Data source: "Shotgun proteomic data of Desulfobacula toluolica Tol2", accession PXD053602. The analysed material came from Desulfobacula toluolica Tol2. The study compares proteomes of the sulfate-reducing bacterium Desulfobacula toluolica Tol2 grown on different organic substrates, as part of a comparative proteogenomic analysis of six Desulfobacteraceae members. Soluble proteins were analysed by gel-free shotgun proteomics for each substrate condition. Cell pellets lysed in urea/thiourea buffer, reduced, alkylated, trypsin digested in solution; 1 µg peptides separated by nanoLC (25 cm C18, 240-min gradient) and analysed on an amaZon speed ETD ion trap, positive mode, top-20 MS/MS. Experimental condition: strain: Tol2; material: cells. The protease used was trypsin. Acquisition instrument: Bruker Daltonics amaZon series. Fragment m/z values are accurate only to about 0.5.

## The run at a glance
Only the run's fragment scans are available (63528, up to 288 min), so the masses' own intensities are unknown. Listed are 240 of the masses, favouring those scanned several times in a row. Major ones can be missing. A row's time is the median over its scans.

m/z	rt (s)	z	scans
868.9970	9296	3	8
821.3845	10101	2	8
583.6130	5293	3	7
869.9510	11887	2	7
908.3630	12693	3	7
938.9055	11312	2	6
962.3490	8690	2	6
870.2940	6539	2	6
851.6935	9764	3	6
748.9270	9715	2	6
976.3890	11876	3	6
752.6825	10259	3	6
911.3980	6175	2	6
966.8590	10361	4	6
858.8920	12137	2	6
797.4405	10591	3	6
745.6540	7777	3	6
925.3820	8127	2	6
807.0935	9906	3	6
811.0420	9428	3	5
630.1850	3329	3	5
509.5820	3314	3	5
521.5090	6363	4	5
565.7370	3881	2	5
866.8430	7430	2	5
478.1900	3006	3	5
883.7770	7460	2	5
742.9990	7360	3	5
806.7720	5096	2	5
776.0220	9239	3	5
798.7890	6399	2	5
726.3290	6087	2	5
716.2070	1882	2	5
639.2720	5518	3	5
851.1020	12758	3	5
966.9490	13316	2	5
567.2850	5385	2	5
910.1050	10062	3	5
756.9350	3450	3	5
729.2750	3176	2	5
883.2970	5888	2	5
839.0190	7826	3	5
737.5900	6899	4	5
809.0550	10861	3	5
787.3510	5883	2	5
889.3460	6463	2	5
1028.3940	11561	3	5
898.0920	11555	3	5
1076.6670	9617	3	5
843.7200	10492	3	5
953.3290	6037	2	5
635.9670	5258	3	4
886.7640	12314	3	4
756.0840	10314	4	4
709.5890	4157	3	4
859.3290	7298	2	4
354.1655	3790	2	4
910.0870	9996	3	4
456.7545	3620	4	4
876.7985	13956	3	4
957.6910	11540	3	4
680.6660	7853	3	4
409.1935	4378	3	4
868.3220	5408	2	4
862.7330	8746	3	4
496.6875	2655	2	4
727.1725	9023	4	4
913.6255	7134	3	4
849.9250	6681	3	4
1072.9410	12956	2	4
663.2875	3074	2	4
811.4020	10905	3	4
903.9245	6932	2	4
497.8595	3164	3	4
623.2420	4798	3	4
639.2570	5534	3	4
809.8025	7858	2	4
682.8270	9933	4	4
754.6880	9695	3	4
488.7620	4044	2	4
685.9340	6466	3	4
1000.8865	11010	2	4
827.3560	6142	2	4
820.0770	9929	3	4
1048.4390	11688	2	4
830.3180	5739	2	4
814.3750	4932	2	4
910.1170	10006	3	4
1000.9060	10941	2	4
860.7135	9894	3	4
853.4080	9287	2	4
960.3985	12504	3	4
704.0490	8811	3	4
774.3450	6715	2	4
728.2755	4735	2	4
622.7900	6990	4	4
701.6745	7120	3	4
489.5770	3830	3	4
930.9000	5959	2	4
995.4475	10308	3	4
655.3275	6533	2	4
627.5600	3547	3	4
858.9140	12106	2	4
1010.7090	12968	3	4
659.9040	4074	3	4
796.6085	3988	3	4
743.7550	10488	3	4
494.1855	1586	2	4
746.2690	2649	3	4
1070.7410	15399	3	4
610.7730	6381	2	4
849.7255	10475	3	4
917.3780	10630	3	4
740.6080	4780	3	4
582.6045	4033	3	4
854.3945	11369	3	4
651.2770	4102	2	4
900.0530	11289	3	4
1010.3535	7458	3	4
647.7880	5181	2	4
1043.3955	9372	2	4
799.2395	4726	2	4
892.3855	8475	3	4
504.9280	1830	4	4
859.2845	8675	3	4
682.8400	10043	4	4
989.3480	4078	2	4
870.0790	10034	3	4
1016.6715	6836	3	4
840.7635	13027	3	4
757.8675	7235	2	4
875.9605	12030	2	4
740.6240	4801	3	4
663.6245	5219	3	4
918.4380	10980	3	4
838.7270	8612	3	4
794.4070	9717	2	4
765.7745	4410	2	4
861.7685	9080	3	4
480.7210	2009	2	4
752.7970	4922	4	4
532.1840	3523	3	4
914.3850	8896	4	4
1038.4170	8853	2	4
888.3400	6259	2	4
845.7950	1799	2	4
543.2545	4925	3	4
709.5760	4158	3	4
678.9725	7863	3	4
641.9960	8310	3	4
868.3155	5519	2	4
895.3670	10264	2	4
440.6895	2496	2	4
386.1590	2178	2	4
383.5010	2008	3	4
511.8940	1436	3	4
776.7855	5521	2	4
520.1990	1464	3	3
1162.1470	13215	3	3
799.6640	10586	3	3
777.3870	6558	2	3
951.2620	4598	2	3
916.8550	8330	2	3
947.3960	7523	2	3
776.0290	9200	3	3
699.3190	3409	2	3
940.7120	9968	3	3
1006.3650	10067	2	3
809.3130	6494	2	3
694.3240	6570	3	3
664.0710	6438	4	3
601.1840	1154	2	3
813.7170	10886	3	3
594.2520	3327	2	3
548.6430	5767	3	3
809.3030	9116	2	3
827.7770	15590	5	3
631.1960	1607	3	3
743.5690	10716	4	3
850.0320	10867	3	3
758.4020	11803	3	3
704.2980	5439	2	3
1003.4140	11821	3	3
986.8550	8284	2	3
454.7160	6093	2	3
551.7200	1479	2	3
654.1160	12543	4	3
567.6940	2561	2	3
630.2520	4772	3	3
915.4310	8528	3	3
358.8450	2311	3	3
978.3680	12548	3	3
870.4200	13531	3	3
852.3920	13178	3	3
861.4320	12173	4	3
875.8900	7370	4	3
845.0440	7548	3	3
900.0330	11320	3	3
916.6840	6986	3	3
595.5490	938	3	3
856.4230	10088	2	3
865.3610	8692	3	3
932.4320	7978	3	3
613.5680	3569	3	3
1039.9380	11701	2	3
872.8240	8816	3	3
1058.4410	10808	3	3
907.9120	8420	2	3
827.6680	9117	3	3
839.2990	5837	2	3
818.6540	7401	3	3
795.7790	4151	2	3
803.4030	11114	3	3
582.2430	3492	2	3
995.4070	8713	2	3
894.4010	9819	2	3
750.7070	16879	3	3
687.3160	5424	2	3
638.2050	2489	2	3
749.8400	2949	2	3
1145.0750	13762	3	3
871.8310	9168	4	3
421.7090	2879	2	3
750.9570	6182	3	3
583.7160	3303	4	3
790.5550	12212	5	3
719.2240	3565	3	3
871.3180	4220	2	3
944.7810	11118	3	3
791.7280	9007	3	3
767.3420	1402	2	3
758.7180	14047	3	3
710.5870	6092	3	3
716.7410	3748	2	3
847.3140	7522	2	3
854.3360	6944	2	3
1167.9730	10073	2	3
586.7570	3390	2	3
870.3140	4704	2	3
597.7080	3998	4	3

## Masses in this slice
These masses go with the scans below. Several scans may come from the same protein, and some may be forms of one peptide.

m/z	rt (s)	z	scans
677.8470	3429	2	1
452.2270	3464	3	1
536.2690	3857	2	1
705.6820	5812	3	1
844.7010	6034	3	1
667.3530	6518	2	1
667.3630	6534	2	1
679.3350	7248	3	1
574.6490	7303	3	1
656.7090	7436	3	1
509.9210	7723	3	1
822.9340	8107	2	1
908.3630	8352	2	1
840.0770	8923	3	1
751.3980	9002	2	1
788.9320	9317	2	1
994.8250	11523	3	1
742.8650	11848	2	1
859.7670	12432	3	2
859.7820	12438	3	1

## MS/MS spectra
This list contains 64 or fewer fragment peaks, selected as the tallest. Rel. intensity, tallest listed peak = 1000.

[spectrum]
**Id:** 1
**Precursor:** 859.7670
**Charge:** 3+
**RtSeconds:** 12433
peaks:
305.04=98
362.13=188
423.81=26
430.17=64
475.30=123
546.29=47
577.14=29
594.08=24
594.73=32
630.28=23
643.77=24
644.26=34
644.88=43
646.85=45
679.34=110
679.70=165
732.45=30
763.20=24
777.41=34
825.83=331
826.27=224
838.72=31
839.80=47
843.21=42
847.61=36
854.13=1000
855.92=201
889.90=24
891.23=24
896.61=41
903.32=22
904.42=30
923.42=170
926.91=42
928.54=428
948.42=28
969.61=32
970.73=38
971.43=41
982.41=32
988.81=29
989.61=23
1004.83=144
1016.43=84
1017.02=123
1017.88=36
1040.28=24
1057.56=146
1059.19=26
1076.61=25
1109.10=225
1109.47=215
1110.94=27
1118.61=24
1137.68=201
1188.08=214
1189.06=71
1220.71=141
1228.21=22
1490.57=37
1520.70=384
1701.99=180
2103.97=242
Potential peptides: {"GFGLDELKDLVVAYEPVWAIGTGK": "90%"}
Peak identities: y3 305.04; y4 362.13; y5 475.30; y6 546.29; b12++ 643.77; b13++ 679.70; b15++ 825.83; precursor-H2O+++ 854.13; y17++ or b17++ 923.42; y9 928.54; b18++ 1017.02; y10 1057.56; b22++ 1188.08; y11 1220.71; b14 1520.70

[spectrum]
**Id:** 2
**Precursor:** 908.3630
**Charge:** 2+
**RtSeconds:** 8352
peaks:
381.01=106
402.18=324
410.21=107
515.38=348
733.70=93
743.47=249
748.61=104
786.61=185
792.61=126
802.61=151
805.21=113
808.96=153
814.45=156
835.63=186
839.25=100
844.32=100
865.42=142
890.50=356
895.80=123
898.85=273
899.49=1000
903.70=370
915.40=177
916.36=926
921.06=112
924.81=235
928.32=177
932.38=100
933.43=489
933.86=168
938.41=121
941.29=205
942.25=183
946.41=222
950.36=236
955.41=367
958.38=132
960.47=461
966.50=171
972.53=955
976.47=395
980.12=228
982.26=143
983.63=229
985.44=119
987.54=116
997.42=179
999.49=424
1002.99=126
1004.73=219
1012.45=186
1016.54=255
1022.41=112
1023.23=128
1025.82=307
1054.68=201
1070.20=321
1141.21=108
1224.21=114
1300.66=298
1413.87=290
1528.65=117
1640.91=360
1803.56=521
Potential peptides: unassigned

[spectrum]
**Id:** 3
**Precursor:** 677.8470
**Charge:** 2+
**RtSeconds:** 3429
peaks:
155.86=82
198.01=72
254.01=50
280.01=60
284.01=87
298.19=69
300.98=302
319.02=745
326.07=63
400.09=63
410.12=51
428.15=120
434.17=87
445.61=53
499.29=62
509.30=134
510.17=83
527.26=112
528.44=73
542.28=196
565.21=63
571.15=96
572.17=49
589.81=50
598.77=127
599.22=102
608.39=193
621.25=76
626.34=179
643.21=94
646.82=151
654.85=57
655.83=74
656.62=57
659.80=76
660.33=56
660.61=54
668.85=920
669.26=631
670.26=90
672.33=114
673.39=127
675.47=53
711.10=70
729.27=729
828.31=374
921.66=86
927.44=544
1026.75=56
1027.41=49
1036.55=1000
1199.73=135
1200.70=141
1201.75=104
Potential peptides: {"TGIGVVVGTHDYH": "99%"}
Peak identities: b3-H2O 254.01; y2 319.02; a5 400.09; b5-H2O 410.12; b5 428.15; y3 434.17; a6 499.29; b6-H2O 509.30; b6 527.26; y10++ 542.28; y4 571.15; y11-H2O++ 589.81; y11++ 598.77; b7-H2O 608.39; b7 626.34; precursor-H2O++ 668.85; y5 672.33; y6 729.27; y7 828.31; y8 927.44; b11 1036.55

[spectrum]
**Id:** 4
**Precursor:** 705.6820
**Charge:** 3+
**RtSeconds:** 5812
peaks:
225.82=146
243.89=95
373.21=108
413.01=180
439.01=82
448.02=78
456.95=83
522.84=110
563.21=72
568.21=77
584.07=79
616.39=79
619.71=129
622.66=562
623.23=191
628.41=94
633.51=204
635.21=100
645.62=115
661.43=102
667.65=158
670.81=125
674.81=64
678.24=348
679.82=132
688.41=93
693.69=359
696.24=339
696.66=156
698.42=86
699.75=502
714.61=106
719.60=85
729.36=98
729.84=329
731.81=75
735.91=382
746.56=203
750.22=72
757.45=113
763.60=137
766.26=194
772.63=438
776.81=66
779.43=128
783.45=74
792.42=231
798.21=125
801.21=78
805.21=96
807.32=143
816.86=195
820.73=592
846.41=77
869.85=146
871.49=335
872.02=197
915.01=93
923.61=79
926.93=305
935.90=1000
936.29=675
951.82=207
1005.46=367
Potential peptides: {"N(deam)EETGLLISIHQYGEGEPK": "55%", "NEETGLLISIHQYGEGEPK as its M+1 isotope": "35%"}
Peak identities, assuming the first: y3 373.21; y9++ 522.84; y6 616.39; y11++ 622.66; y18+++ 667.65; y12++ 679.82; precursor-H2O+++ 699.75; y13++ 735.91; b13++ 750.22; y7 779.43; y14-H2O++ 783.45; y14++ 792.42; y15++ 820.73; b8 or y16++ 871.49; y17++ 935.90

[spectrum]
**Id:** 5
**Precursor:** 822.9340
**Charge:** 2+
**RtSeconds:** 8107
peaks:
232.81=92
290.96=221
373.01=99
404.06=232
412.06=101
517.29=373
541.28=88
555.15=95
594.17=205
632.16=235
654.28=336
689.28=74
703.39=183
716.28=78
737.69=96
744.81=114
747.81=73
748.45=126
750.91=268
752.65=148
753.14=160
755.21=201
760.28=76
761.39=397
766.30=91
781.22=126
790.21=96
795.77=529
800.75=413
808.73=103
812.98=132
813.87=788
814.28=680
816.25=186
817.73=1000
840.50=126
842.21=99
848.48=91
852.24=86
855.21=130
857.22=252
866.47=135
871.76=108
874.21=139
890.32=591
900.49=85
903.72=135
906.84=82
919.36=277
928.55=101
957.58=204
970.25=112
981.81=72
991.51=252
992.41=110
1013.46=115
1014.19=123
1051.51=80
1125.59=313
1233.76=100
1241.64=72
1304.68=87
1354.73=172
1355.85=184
Potential peptides: {"AGLVAELTEEDLLGSK": "99%"}
Peak identities: y3 290.96; y4 404.06; b5 412.06; y5 517.29; b6 541.28; y6 632.16; b7 654.28; b8 755.21; y7 761.39; precursor-H2O++ 813.87; b9-H2O 866.47; y8 890.32; y9 991.51; y9 13C 992.41; b10 1013.46; y11 1233.76; b12 1241.64; y12 1304.68; b13 1354.73; b13 13C 1355.85

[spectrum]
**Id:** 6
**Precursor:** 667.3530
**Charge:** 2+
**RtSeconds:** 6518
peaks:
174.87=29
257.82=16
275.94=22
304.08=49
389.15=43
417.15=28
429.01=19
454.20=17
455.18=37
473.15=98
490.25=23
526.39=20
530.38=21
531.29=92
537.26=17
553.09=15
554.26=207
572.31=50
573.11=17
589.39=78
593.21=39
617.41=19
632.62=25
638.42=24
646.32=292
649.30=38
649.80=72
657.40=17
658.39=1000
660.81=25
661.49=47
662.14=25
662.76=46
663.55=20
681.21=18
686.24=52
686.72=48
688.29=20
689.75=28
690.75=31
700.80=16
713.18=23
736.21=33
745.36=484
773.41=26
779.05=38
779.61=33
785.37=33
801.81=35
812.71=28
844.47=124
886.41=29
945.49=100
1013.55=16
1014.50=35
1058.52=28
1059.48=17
Potential peptides: {"QFLTVVDNLER": "99%"}
Peak identities: y2 304.08; b3 389.15; y3 417.15; b4-NH3 or y8++ 473.15; b4 490.25; y4 531.29; b5-NH3 572.31; b5-NH3 13C 573.11; b5 589.39; y5 646.32; precursor-H2O++ 658.39; y6 745.36; b7-H2O 785.37; y7 844.47; y8 945.49; b9-NH3 1013.55; y9 1058.52; y9 13C 1059.48

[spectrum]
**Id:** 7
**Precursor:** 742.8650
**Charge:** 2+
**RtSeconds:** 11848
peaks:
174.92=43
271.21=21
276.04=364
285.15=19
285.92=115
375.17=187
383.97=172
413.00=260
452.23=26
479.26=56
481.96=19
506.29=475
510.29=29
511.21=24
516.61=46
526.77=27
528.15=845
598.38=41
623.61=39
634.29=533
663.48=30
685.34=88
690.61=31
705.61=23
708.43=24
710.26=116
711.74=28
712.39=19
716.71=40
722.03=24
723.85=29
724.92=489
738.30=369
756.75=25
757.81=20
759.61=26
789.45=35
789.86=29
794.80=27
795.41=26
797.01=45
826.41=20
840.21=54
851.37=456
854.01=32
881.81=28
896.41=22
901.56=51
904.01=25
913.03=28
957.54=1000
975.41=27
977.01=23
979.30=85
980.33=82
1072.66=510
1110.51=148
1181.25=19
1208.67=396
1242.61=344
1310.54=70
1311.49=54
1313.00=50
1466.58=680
Potential peptides: {"(pyro)-QMGLDPILQMVTR": "99%"}
Peak identities: y1 174.92; y2 276.04; y3 375.17; b4 413.00; y8++ 479.26; y4 506.29; b5-H2O 510.29; b5 528.15; y5 634.29; a7 710.26; b7 738.30; b8 851.37; y8 957.54; b9 979.30; y9 1072.66; b10 1110.51; y11 1242.61; b12 1310.54; b12 13C 1311.49

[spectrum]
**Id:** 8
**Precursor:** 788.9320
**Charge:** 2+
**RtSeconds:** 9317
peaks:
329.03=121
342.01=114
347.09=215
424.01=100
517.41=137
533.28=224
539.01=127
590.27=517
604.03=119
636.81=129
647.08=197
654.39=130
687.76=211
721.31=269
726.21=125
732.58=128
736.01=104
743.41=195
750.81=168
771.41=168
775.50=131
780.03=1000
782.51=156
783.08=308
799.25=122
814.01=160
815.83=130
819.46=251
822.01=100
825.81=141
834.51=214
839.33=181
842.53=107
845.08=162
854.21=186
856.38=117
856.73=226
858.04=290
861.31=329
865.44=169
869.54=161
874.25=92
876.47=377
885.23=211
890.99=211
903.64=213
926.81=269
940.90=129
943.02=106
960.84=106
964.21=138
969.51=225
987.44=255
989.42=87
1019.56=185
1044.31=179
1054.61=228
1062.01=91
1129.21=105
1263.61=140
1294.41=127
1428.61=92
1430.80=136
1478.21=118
Potential peptides: {"SILMLNALMGSVEAK": "99%"}
Peak identities: y3 347.09; y5 533.28; y6 590.27; b6-H2O 654.39; y7 721.31; b7 743.41; precursor-H2O++ 780.03; y8 834.51; b8 856.38; b9-H2O 969.51; b9 987.44; y10 1019.56; y12 1263.61; b14 1430.80

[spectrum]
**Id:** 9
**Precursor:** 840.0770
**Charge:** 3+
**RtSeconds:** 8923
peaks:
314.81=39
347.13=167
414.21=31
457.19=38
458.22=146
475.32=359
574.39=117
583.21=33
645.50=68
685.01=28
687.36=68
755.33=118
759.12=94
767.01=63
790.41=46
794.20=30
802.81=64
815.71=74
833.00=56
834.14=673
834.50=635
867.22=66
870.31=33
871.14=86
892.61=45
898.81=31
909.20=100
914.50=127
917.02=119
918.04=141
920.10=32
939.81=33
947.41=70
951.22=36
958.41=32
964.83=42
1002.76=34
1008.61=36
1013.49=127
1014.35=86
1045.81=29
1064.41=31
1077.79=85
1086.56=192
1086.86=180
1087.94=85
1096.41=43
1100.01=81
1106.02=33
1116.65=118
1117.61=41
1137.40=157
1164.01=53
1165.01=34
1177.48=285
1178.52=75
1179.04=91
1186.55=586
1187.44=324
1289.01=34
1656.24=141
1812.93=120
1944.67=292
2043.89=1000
Potential peptides: {"FGDHPMAN(deam)GVFDLDSVQLVQTVK": "60%", "anything else": "40%"}
Peak identities: y3 347.13; y4-NH3 or y8++ 458.22; y4 475.32; y5 574.39; b12++ 645.50; y6 687.36; b14++ 759.12; b15++ 802.81; precursor-H2O+++ 834.14; b8 871.14; y8 914.50; b19-H2O++ 1013.49; b20++ 1086.56; y20++ 1100.01; y10 1116.65; y10 13C 1117.61; b21++ 1137.40; b22++ or y22++ 1186.55; b18 1944.67; b19 2043.89

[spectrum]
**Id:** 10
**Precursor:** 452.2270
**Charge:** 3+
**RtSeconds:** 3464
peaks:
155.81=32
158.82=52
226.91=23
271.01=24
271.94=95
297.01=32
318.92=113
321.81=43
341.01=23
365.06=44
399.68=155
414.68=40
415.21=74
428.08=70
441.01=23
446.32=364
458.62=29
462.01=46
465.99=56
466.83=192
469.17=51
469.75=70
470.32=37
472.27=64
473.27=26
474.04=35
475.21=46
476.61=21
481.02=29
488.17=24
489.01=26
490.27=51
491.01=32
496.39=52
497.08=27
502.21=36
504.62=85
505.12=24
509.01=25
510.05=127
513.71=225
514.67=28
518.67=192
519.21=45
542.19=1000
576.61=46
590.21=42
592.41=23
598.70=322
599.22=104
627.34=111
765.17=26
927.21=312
The same neutral mass as scan 3, in a different charge state. The peaks in common include that scan's b5, y2, y8, y10++ and y11++.
Potential peptides: {"TGIGVVVGTHDYH": "99%"}
Peak identities: y1 155.81; b2 158.82; b3 271.94; y2 318.92; y6++ 365.06; y11+++ 399.68; y7++ 414.68; b5 428.08; precursor-H2O+++ 446.32; y9-H2O++ 504.62; b11-H2O++ or b11-NH3++ 510.05; y9++ 513.71; b11++ 518.67; y10++ 542.19; y11++ 598.70; y12++ 627.34; y8 927.21

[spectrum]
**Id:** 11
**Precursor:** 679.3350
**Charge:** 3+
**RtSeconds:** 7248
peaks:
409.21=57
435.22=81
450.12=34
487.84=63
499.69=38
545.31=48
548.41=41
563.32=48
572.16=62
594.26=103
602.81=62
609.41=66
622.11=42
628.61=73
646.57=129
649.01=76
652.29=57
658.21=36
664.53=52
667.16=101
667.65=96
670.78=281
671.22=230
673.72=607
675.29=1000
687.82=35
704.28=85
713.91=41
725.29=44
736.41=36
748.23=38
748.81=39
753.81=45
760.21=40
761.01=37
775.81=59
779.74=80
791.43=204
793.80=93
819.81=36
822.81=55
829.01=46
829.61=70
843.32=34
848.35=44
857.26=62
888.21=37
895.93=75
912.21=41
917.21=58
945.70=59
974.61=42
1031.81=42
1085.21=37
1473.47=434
Potential peptides: {"AAAQGDGTFENPSQVIGFVK": "90%"}
Peak identities: y9++ 487.84; y5 563.32; y11++ 609.41; precursor-H2O+++ 673.72; b14++ 687.82; a9 791.43; b16++ 793.80; b18++ 895.93; y17++ 912.21; b19++ 945.70; y9 974.61; b15 1473.47

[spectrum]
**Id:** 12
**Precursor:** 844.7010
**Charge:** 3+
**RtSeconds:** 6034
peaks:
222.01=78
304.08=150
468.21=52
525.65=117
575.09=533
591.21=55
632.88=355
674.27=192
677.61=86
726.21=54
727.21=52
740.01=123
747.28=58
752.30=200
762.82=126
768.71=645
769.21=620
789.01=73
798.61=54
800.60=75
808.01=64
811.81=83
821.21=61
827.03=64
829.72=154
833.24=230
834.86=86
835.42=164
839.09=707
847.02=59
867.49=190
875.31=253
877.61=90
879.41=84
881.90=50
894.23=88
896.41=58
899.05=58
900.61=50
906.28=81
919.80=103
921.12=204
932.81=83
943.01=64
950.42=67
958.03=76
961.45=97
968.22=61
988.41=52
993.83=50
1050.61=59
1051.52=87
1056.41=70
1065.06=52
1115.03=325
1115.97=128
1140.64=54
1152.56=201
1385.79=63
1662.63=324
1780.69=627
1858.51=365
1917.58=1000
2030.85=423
Potential peptides: {"VESWIHDTNADDVNFDKLEER": "99%"}
Peak identities: y2 304.08; y8++ 525.65; y9++ 575.09; y10++ 632.88; y5 674.27; y17+++ 677.61; y12++ 726.21; y18+++ 740.01; b6 752.30; y19-H2O+++ 762.82; y19+++ 768.71; y20+++ 811.81; y14++ 833.24; b7 867.49; y15-H2O++ 881.90; b16-H2O++ or b16-NH3++ 921.12; b8 968.22; b17++ 993.83; b19++ 1115.03; y19++ 1152.56; y15 1780.69; b16 1858.51; y16 1917.58; y17 2030.85

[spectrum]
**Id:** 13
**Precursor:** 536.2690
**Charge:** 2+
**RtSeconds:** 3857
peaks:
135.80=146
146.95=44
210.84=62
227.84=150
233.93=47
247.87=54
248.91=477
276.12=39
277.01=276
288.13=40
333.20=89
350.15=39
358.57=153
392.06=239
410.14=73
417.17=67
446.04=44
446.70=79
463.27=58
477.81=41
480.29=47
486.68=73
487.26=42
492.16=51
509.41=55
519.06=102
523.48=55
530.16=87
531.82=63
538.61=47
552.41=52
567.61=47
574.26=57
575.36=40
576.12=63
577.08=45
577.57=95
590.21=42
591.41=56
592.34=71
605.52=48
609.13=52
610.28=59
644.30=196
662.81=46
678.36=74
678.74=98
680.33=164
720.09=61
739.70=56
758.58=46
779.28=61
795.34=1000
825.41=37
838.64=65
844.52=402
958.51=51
Potential peptides: {"LYDAEFVSK": "99%"}
Peak identities: immonium Y 135.80; y1 146.95; a2 248.91; b2 277.01; y3 333.20; b3 392.06; y4 480.29; b5-H2O 574.26; y5-H2O 591.41; y6 680.33; y7 795.34; y8 958.51

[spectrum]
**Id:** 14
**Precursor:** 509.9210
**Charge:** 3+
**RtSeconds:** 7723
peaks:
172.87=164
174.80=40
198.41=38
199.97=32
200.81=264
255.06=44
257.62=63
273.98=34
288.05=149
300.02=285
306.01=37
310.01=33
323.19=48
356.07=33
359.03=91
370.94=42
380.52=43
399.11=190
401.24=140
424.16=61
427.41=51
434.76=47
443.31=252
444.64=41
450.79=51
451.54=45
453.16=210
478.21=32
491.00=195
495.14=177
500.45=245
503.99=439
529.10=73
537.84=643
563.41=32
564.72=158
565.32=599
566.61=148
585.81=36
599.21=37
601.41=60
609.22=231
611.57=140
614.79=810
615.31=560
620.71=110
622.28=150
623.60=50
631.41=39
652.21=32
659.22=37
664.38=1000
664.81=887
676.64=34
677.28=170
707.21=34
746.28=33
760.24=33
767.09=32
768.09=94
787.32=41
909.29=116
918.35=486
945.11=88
Potential peptides: {"MRPDFLSAVGFMR as its M+1 isotope": "95%"}
Peak identities: b2 288.05; y2 306.01; b6++ 380.52; b7++ 424.16; y3 453.16; b10++ 537.84; y5 609.22; b11++ or y11-H2O++ 611.57; y11++ 620.71; b12++ 677.28; b6 760.24; b8 918.35

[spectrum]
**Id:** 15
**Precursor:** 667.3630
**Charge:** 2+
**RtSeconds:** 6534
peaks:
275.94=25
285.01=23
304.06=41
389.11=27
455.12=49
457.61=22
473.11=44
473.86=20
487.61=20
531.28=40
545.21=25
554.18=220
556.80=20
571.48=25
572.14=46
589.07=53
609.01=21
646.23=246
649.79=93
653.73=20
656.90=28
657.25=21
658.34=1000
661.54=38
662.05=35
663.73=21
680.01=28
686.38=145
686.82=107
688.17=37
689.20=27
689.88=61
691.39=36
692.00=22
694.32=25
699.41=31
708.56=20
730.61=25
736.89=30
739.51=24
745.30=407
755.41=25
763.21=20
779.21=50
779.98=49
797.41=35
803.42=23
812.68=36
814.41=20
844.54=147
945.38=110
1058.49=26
The same precursor as scan 6 and at about the same time. Recurring here: scan 6's b3, y2, y4, y5, y6, y7, y8 and y9.
Potential peptides: {"QFLTVVDNLER": "99%"}
Peak identities: b2 275.94; y2 304.06; b3 389.11; b4-NH3 473.11; y4 531.28; b5-NH3 572.14; y5 646.23; precursor-H2O++ 658.34; b6 688.17; y6 745.30; b7 803.42; y7 844.54; y8 945.38; y9 1058.49

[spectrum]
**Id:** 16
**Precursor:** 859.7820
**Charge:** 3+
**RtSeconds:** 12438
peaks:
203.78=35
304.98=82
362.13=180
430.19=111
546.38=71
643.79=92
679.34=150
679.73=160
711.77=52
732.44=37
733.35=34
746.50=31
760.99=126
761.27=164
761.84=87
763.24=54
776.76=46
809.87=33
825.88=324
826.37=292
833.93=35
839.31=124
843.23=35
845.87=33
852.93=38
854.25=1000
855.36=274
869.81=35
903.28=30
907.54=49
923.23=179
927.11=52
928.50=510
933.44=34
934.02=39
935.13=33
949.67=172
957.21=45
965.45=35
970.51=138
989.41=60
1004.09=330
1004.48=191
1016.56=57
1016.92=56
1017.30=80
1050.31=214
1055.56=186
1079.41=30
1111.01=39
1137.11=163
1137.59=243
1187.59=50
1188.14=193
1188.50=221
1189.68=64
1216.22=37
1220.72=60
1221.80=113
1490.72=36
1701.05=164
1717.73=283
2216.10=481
The same precursor as scan 1 and at about the same time. The peaks in common include scan 1's b13++, b15++, b18++, y3, y4, y6, y9 and y11.
Potential peptides: {"GFGLDELKDLVVAYEPVWAIGTGK": "99%"}
Peak identities: y3 304.98; y4 362.13; y6 546.38; b12++ 643.79; b13++ 679.73; b14++ 761.27; b15++ 825.88; b8-NH3 843.23; b17++ or y17++ 923.23; y9 928.50; b18++ 1016.56; b21++ 1137.59; b23++ 1216.22; y11 1220.72; y16 1717.73; b20 2216.10

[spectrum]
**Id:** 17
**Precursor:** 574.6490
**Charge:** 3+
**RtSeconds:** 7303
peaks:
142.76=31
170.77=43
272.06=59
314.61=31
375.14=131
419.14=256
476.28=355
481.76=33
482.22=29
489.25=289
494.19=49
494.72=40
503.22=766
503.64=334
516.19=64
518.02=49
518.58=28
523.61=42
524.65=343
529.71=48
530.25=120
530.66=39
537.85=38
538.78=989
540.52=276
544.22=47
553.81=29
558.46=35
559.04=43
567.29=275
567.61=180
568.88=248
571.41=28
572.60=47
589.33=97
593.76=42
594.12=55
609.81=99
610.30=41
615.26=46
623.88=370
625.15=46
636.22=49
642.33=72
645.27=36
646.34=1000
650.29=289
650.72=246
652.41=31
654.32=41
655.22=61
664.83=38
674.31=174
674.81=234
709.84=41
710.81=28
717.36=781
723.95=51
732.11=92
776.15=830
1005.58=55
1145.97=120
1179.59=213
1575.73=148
Potential peptides: {"GLDEQVHLLAGITPMK": "99%"}
Peak identities: y3 375.14; y4 476.28; b9-H2O++ 494.19; b9++ 503.22; b10-H2O++ 529.71; b10++ 538.78; y10++ 540.52; b11++ 567.29; precursor-H2O+++ 568.88; y5 589.33; b12++ 623.88; b6-NH3 625.15; b6 642.33; y6 646.34; y12++ 654.32; b13++ 674.81; y13-H2O++ 709.84; y7 717.36; y14++ 776.15; b9 1005.58; y11 1179.59; b15 1575.73

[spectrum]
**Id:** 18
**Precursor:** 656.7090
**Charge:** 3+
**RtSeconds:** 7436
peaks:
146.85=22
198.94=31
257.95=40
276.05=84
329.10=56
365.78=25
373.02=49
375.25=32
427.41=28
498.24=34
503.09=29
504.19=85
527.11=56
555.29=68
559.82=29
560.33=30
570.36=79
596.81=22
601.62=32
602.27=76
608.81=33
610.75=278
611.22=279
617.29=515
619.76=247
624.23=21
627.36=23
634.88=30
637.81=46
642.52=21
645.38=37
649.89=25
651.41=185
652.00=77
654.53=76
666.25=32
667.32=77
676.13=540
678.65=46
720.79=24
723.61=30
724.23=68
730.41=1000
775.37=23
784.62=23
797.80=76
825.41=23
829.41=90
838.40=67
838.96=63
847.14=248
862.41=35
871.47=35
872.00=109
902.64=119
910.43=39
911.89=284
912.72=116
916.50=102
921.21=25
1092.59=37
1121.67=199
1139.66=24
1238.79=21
Potential peptides: {"LITVKPWDVSVINQVEK": "99%"}
Peak identities: y2 276.05; y6++ 365.78; y3 375.25; b5 555.29; b10++ 570.36; b11-H2O++ 610.75; y5 617.29; b11++ 619.76; b12++ 676.13; y6 730.41; y7 829.41; b15++ 847.14; y15++ 871.47; b16-H2O++ 902.64; b16++ 911.89; y8 916.50; b10-H2O 1121.67; b10 1139.66; b11 1238.79

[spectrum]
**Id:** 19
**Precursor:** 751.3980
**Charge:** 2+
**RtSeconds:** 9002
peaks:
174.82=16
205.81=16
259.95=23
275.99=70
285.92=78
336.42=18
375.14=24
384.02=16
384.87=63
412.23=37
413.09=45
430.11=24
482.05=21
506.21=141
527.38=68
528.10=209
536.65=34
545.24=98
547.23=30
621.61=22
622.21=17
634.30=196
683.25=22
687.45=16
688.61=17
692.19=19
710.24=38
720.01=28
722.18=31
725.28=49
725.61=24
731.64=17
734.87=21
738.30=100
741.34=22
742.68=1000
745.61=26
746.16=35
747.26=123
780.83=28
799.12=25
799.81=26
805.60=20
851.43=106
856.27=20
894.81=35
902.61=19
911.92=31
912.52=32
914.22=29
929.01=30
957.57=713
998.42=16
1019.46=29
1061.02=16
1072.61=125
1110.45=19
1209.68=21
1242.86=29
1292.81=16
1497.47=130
Against scan 7, the neutral mass is about 17.07 Da heavier. Shared peaks include scan 7's y2, y3, y4, y5, y8 and y9. Shifted by that mass: that scan's b4 to 430.11, b5 to 545.24.
Potential peptides: {"QMGLDPILQMVTR": "99%"}
Peak identities: b2 259.95; y2 275.99; y3 375.14; b4-H2O 412.23; b4-NH3 413.09; b4 430.11; y4 506.21; b5-NH3 528.10; b5 545.24; y5 634.30; b7-NH3 738.30; precursor-H2O++ 742.68; y6 747.26; b8-NH3 851.43; y8 957.57; y9 1072.61; b11-NH3 1209.68

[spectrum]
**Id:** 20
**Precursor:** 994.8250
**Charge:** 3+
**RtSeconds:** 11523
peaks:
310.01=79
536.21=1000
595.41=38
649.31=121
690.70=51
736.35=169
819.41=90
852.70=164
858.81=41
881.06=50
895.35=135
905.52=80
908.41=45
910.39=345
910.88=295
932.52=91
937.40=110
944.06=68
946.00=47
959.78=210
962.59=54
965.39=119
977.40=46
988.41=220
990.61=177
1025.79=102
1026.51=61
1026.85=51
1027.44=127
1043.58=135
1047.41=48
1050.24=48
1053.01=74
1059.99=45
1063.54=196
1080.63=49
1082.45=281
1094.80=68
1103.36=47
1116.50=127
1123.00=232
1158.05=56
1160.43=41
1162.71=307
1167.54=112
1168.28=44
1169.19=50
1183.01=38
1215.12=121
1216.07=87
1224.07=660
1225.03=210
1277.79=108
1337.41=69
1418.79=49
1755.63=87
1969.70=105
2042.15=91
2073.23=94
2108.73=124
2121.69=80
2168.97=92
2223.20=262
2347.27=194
Potential peptides: {"AKDYEVILMVDPIDEWVTQSLPEYK as its M+1 isotope": "65%", "AKDYEVILMVDPIDEWVTQ(deam)SLPEYK": "30%"}
Peak identities, assuming the first: y2 310.01; y4 536.21; y5 649.31; y6 736.35; b7 819.41; y14++ 852.70; y15++ 910.39; b8 932.52; b16++ or y16++ 959.78; y8 965.39; precursor-H2O+++ 988.41; y17++ 1025.79; y9-NH3 1047.41; b18++ 1059.99; b9 1063.54; y18++ 1082.45; b20-H2O++ 1158.05; b10 1162.71; b20++ 1167.54; b21++ 1224.07; b11 1277.79

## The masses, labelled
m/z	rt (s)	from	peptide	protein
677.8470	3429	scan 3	TGIGVVVGTHDYH	Conserved uncharacterized protein (K0NN01)
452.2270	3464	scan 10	TGIGVVVGTHDYH	Conserved uncharacterized protein (K0NN01)
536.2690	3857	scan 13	LYDAEFVSK	phsA
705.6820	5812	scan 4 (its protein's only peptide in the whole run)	N(deam)EETGLLISIHQYGEGEPK (uncertain)	Conserved uncharacterized protein (K0NGM3) (rests on one peptide)
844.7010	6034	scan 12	VESWIHDTNADDVNFDKLEER	frdB2
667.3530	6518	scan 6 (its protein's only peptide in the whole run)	QFLTVVDNLER	grpE (rests on one peptide)
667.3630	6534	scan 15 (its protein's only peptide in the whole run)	QFLTVVDNLER	grpE (rests on one peptide)
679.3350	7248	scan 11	AAAQGDGTFENPSQVIGFVK	Conserved uncharacterized protein (K0NN01)
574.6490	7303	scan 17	GLDEQVHLLAGITPMK	metF4
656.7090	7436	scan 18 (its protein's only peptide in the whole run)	LITVKPWDVSVINQVEK	frr (rests on one peptide)
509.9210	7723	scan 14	MRPDFLSAVGFMR as its M+1 isotope	frdB2
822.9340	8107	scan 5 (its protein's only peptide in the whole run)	AGLVAELTEEDLLGSK	Conserved uncharacterized protein (K0NNJ5) (rests on one peptide)
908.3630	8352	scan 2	no label	-
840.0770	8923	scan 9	FGDHPMAN(deam)GVFDLDSVQLVQTVK (uncertain)	metF4, if the peptide is right
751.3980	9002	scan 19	QMGLDPILQMVTR	metF4
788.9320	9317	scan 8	SILMLNALMGSVEAK	phsA
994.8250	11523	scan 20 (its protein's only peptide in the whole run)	AKDYEVILMVDPIDEWVTQSLPEYK as its M+1 isotope (uncertain)	htpG (rests on one peptide)
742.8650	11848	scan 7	(pyro)-QMGLDPILQMVTR	metF4
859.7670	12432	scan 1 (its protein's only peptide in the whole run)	GFGLDELKDLVVAYEPVWAIGTGK	tpiA (rests on one peptide)
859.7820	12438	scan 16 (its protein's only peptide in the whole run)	GFGLDELKDLVVAYEPVWAIGTGK	tpiA (rests on one peptide)

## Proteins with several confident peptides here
- Scans 3, 10 and 11: 2 peptides of Conserved uncharacterized protein (TOL2_C18960, K0NN01). These scans cover residues 28-47 and 102-114 of its 114 residues.
- Scans 7, 17 and 19: 2 peptides of Methylenetetrahydrofolate reductase (metF4, K0N9S6). These scans cover residues 70-82 and 209-224 of its 307 residues. Scan 9 may belong here too.
- Scans 8 and 13: 2 peptides of PhsA: putative thiosulfate reductase, subunit A (phsA, K0NFS7). These scans cover residues 234-242 and 307-321 of its 693 residues.
- Scans 12 and 14: 2 peptides of Fumarate reductase iron-sulfur subunit (frdB2, K0N3I4). These scans cover residues 121-141 and 171-183 of its 244 residues.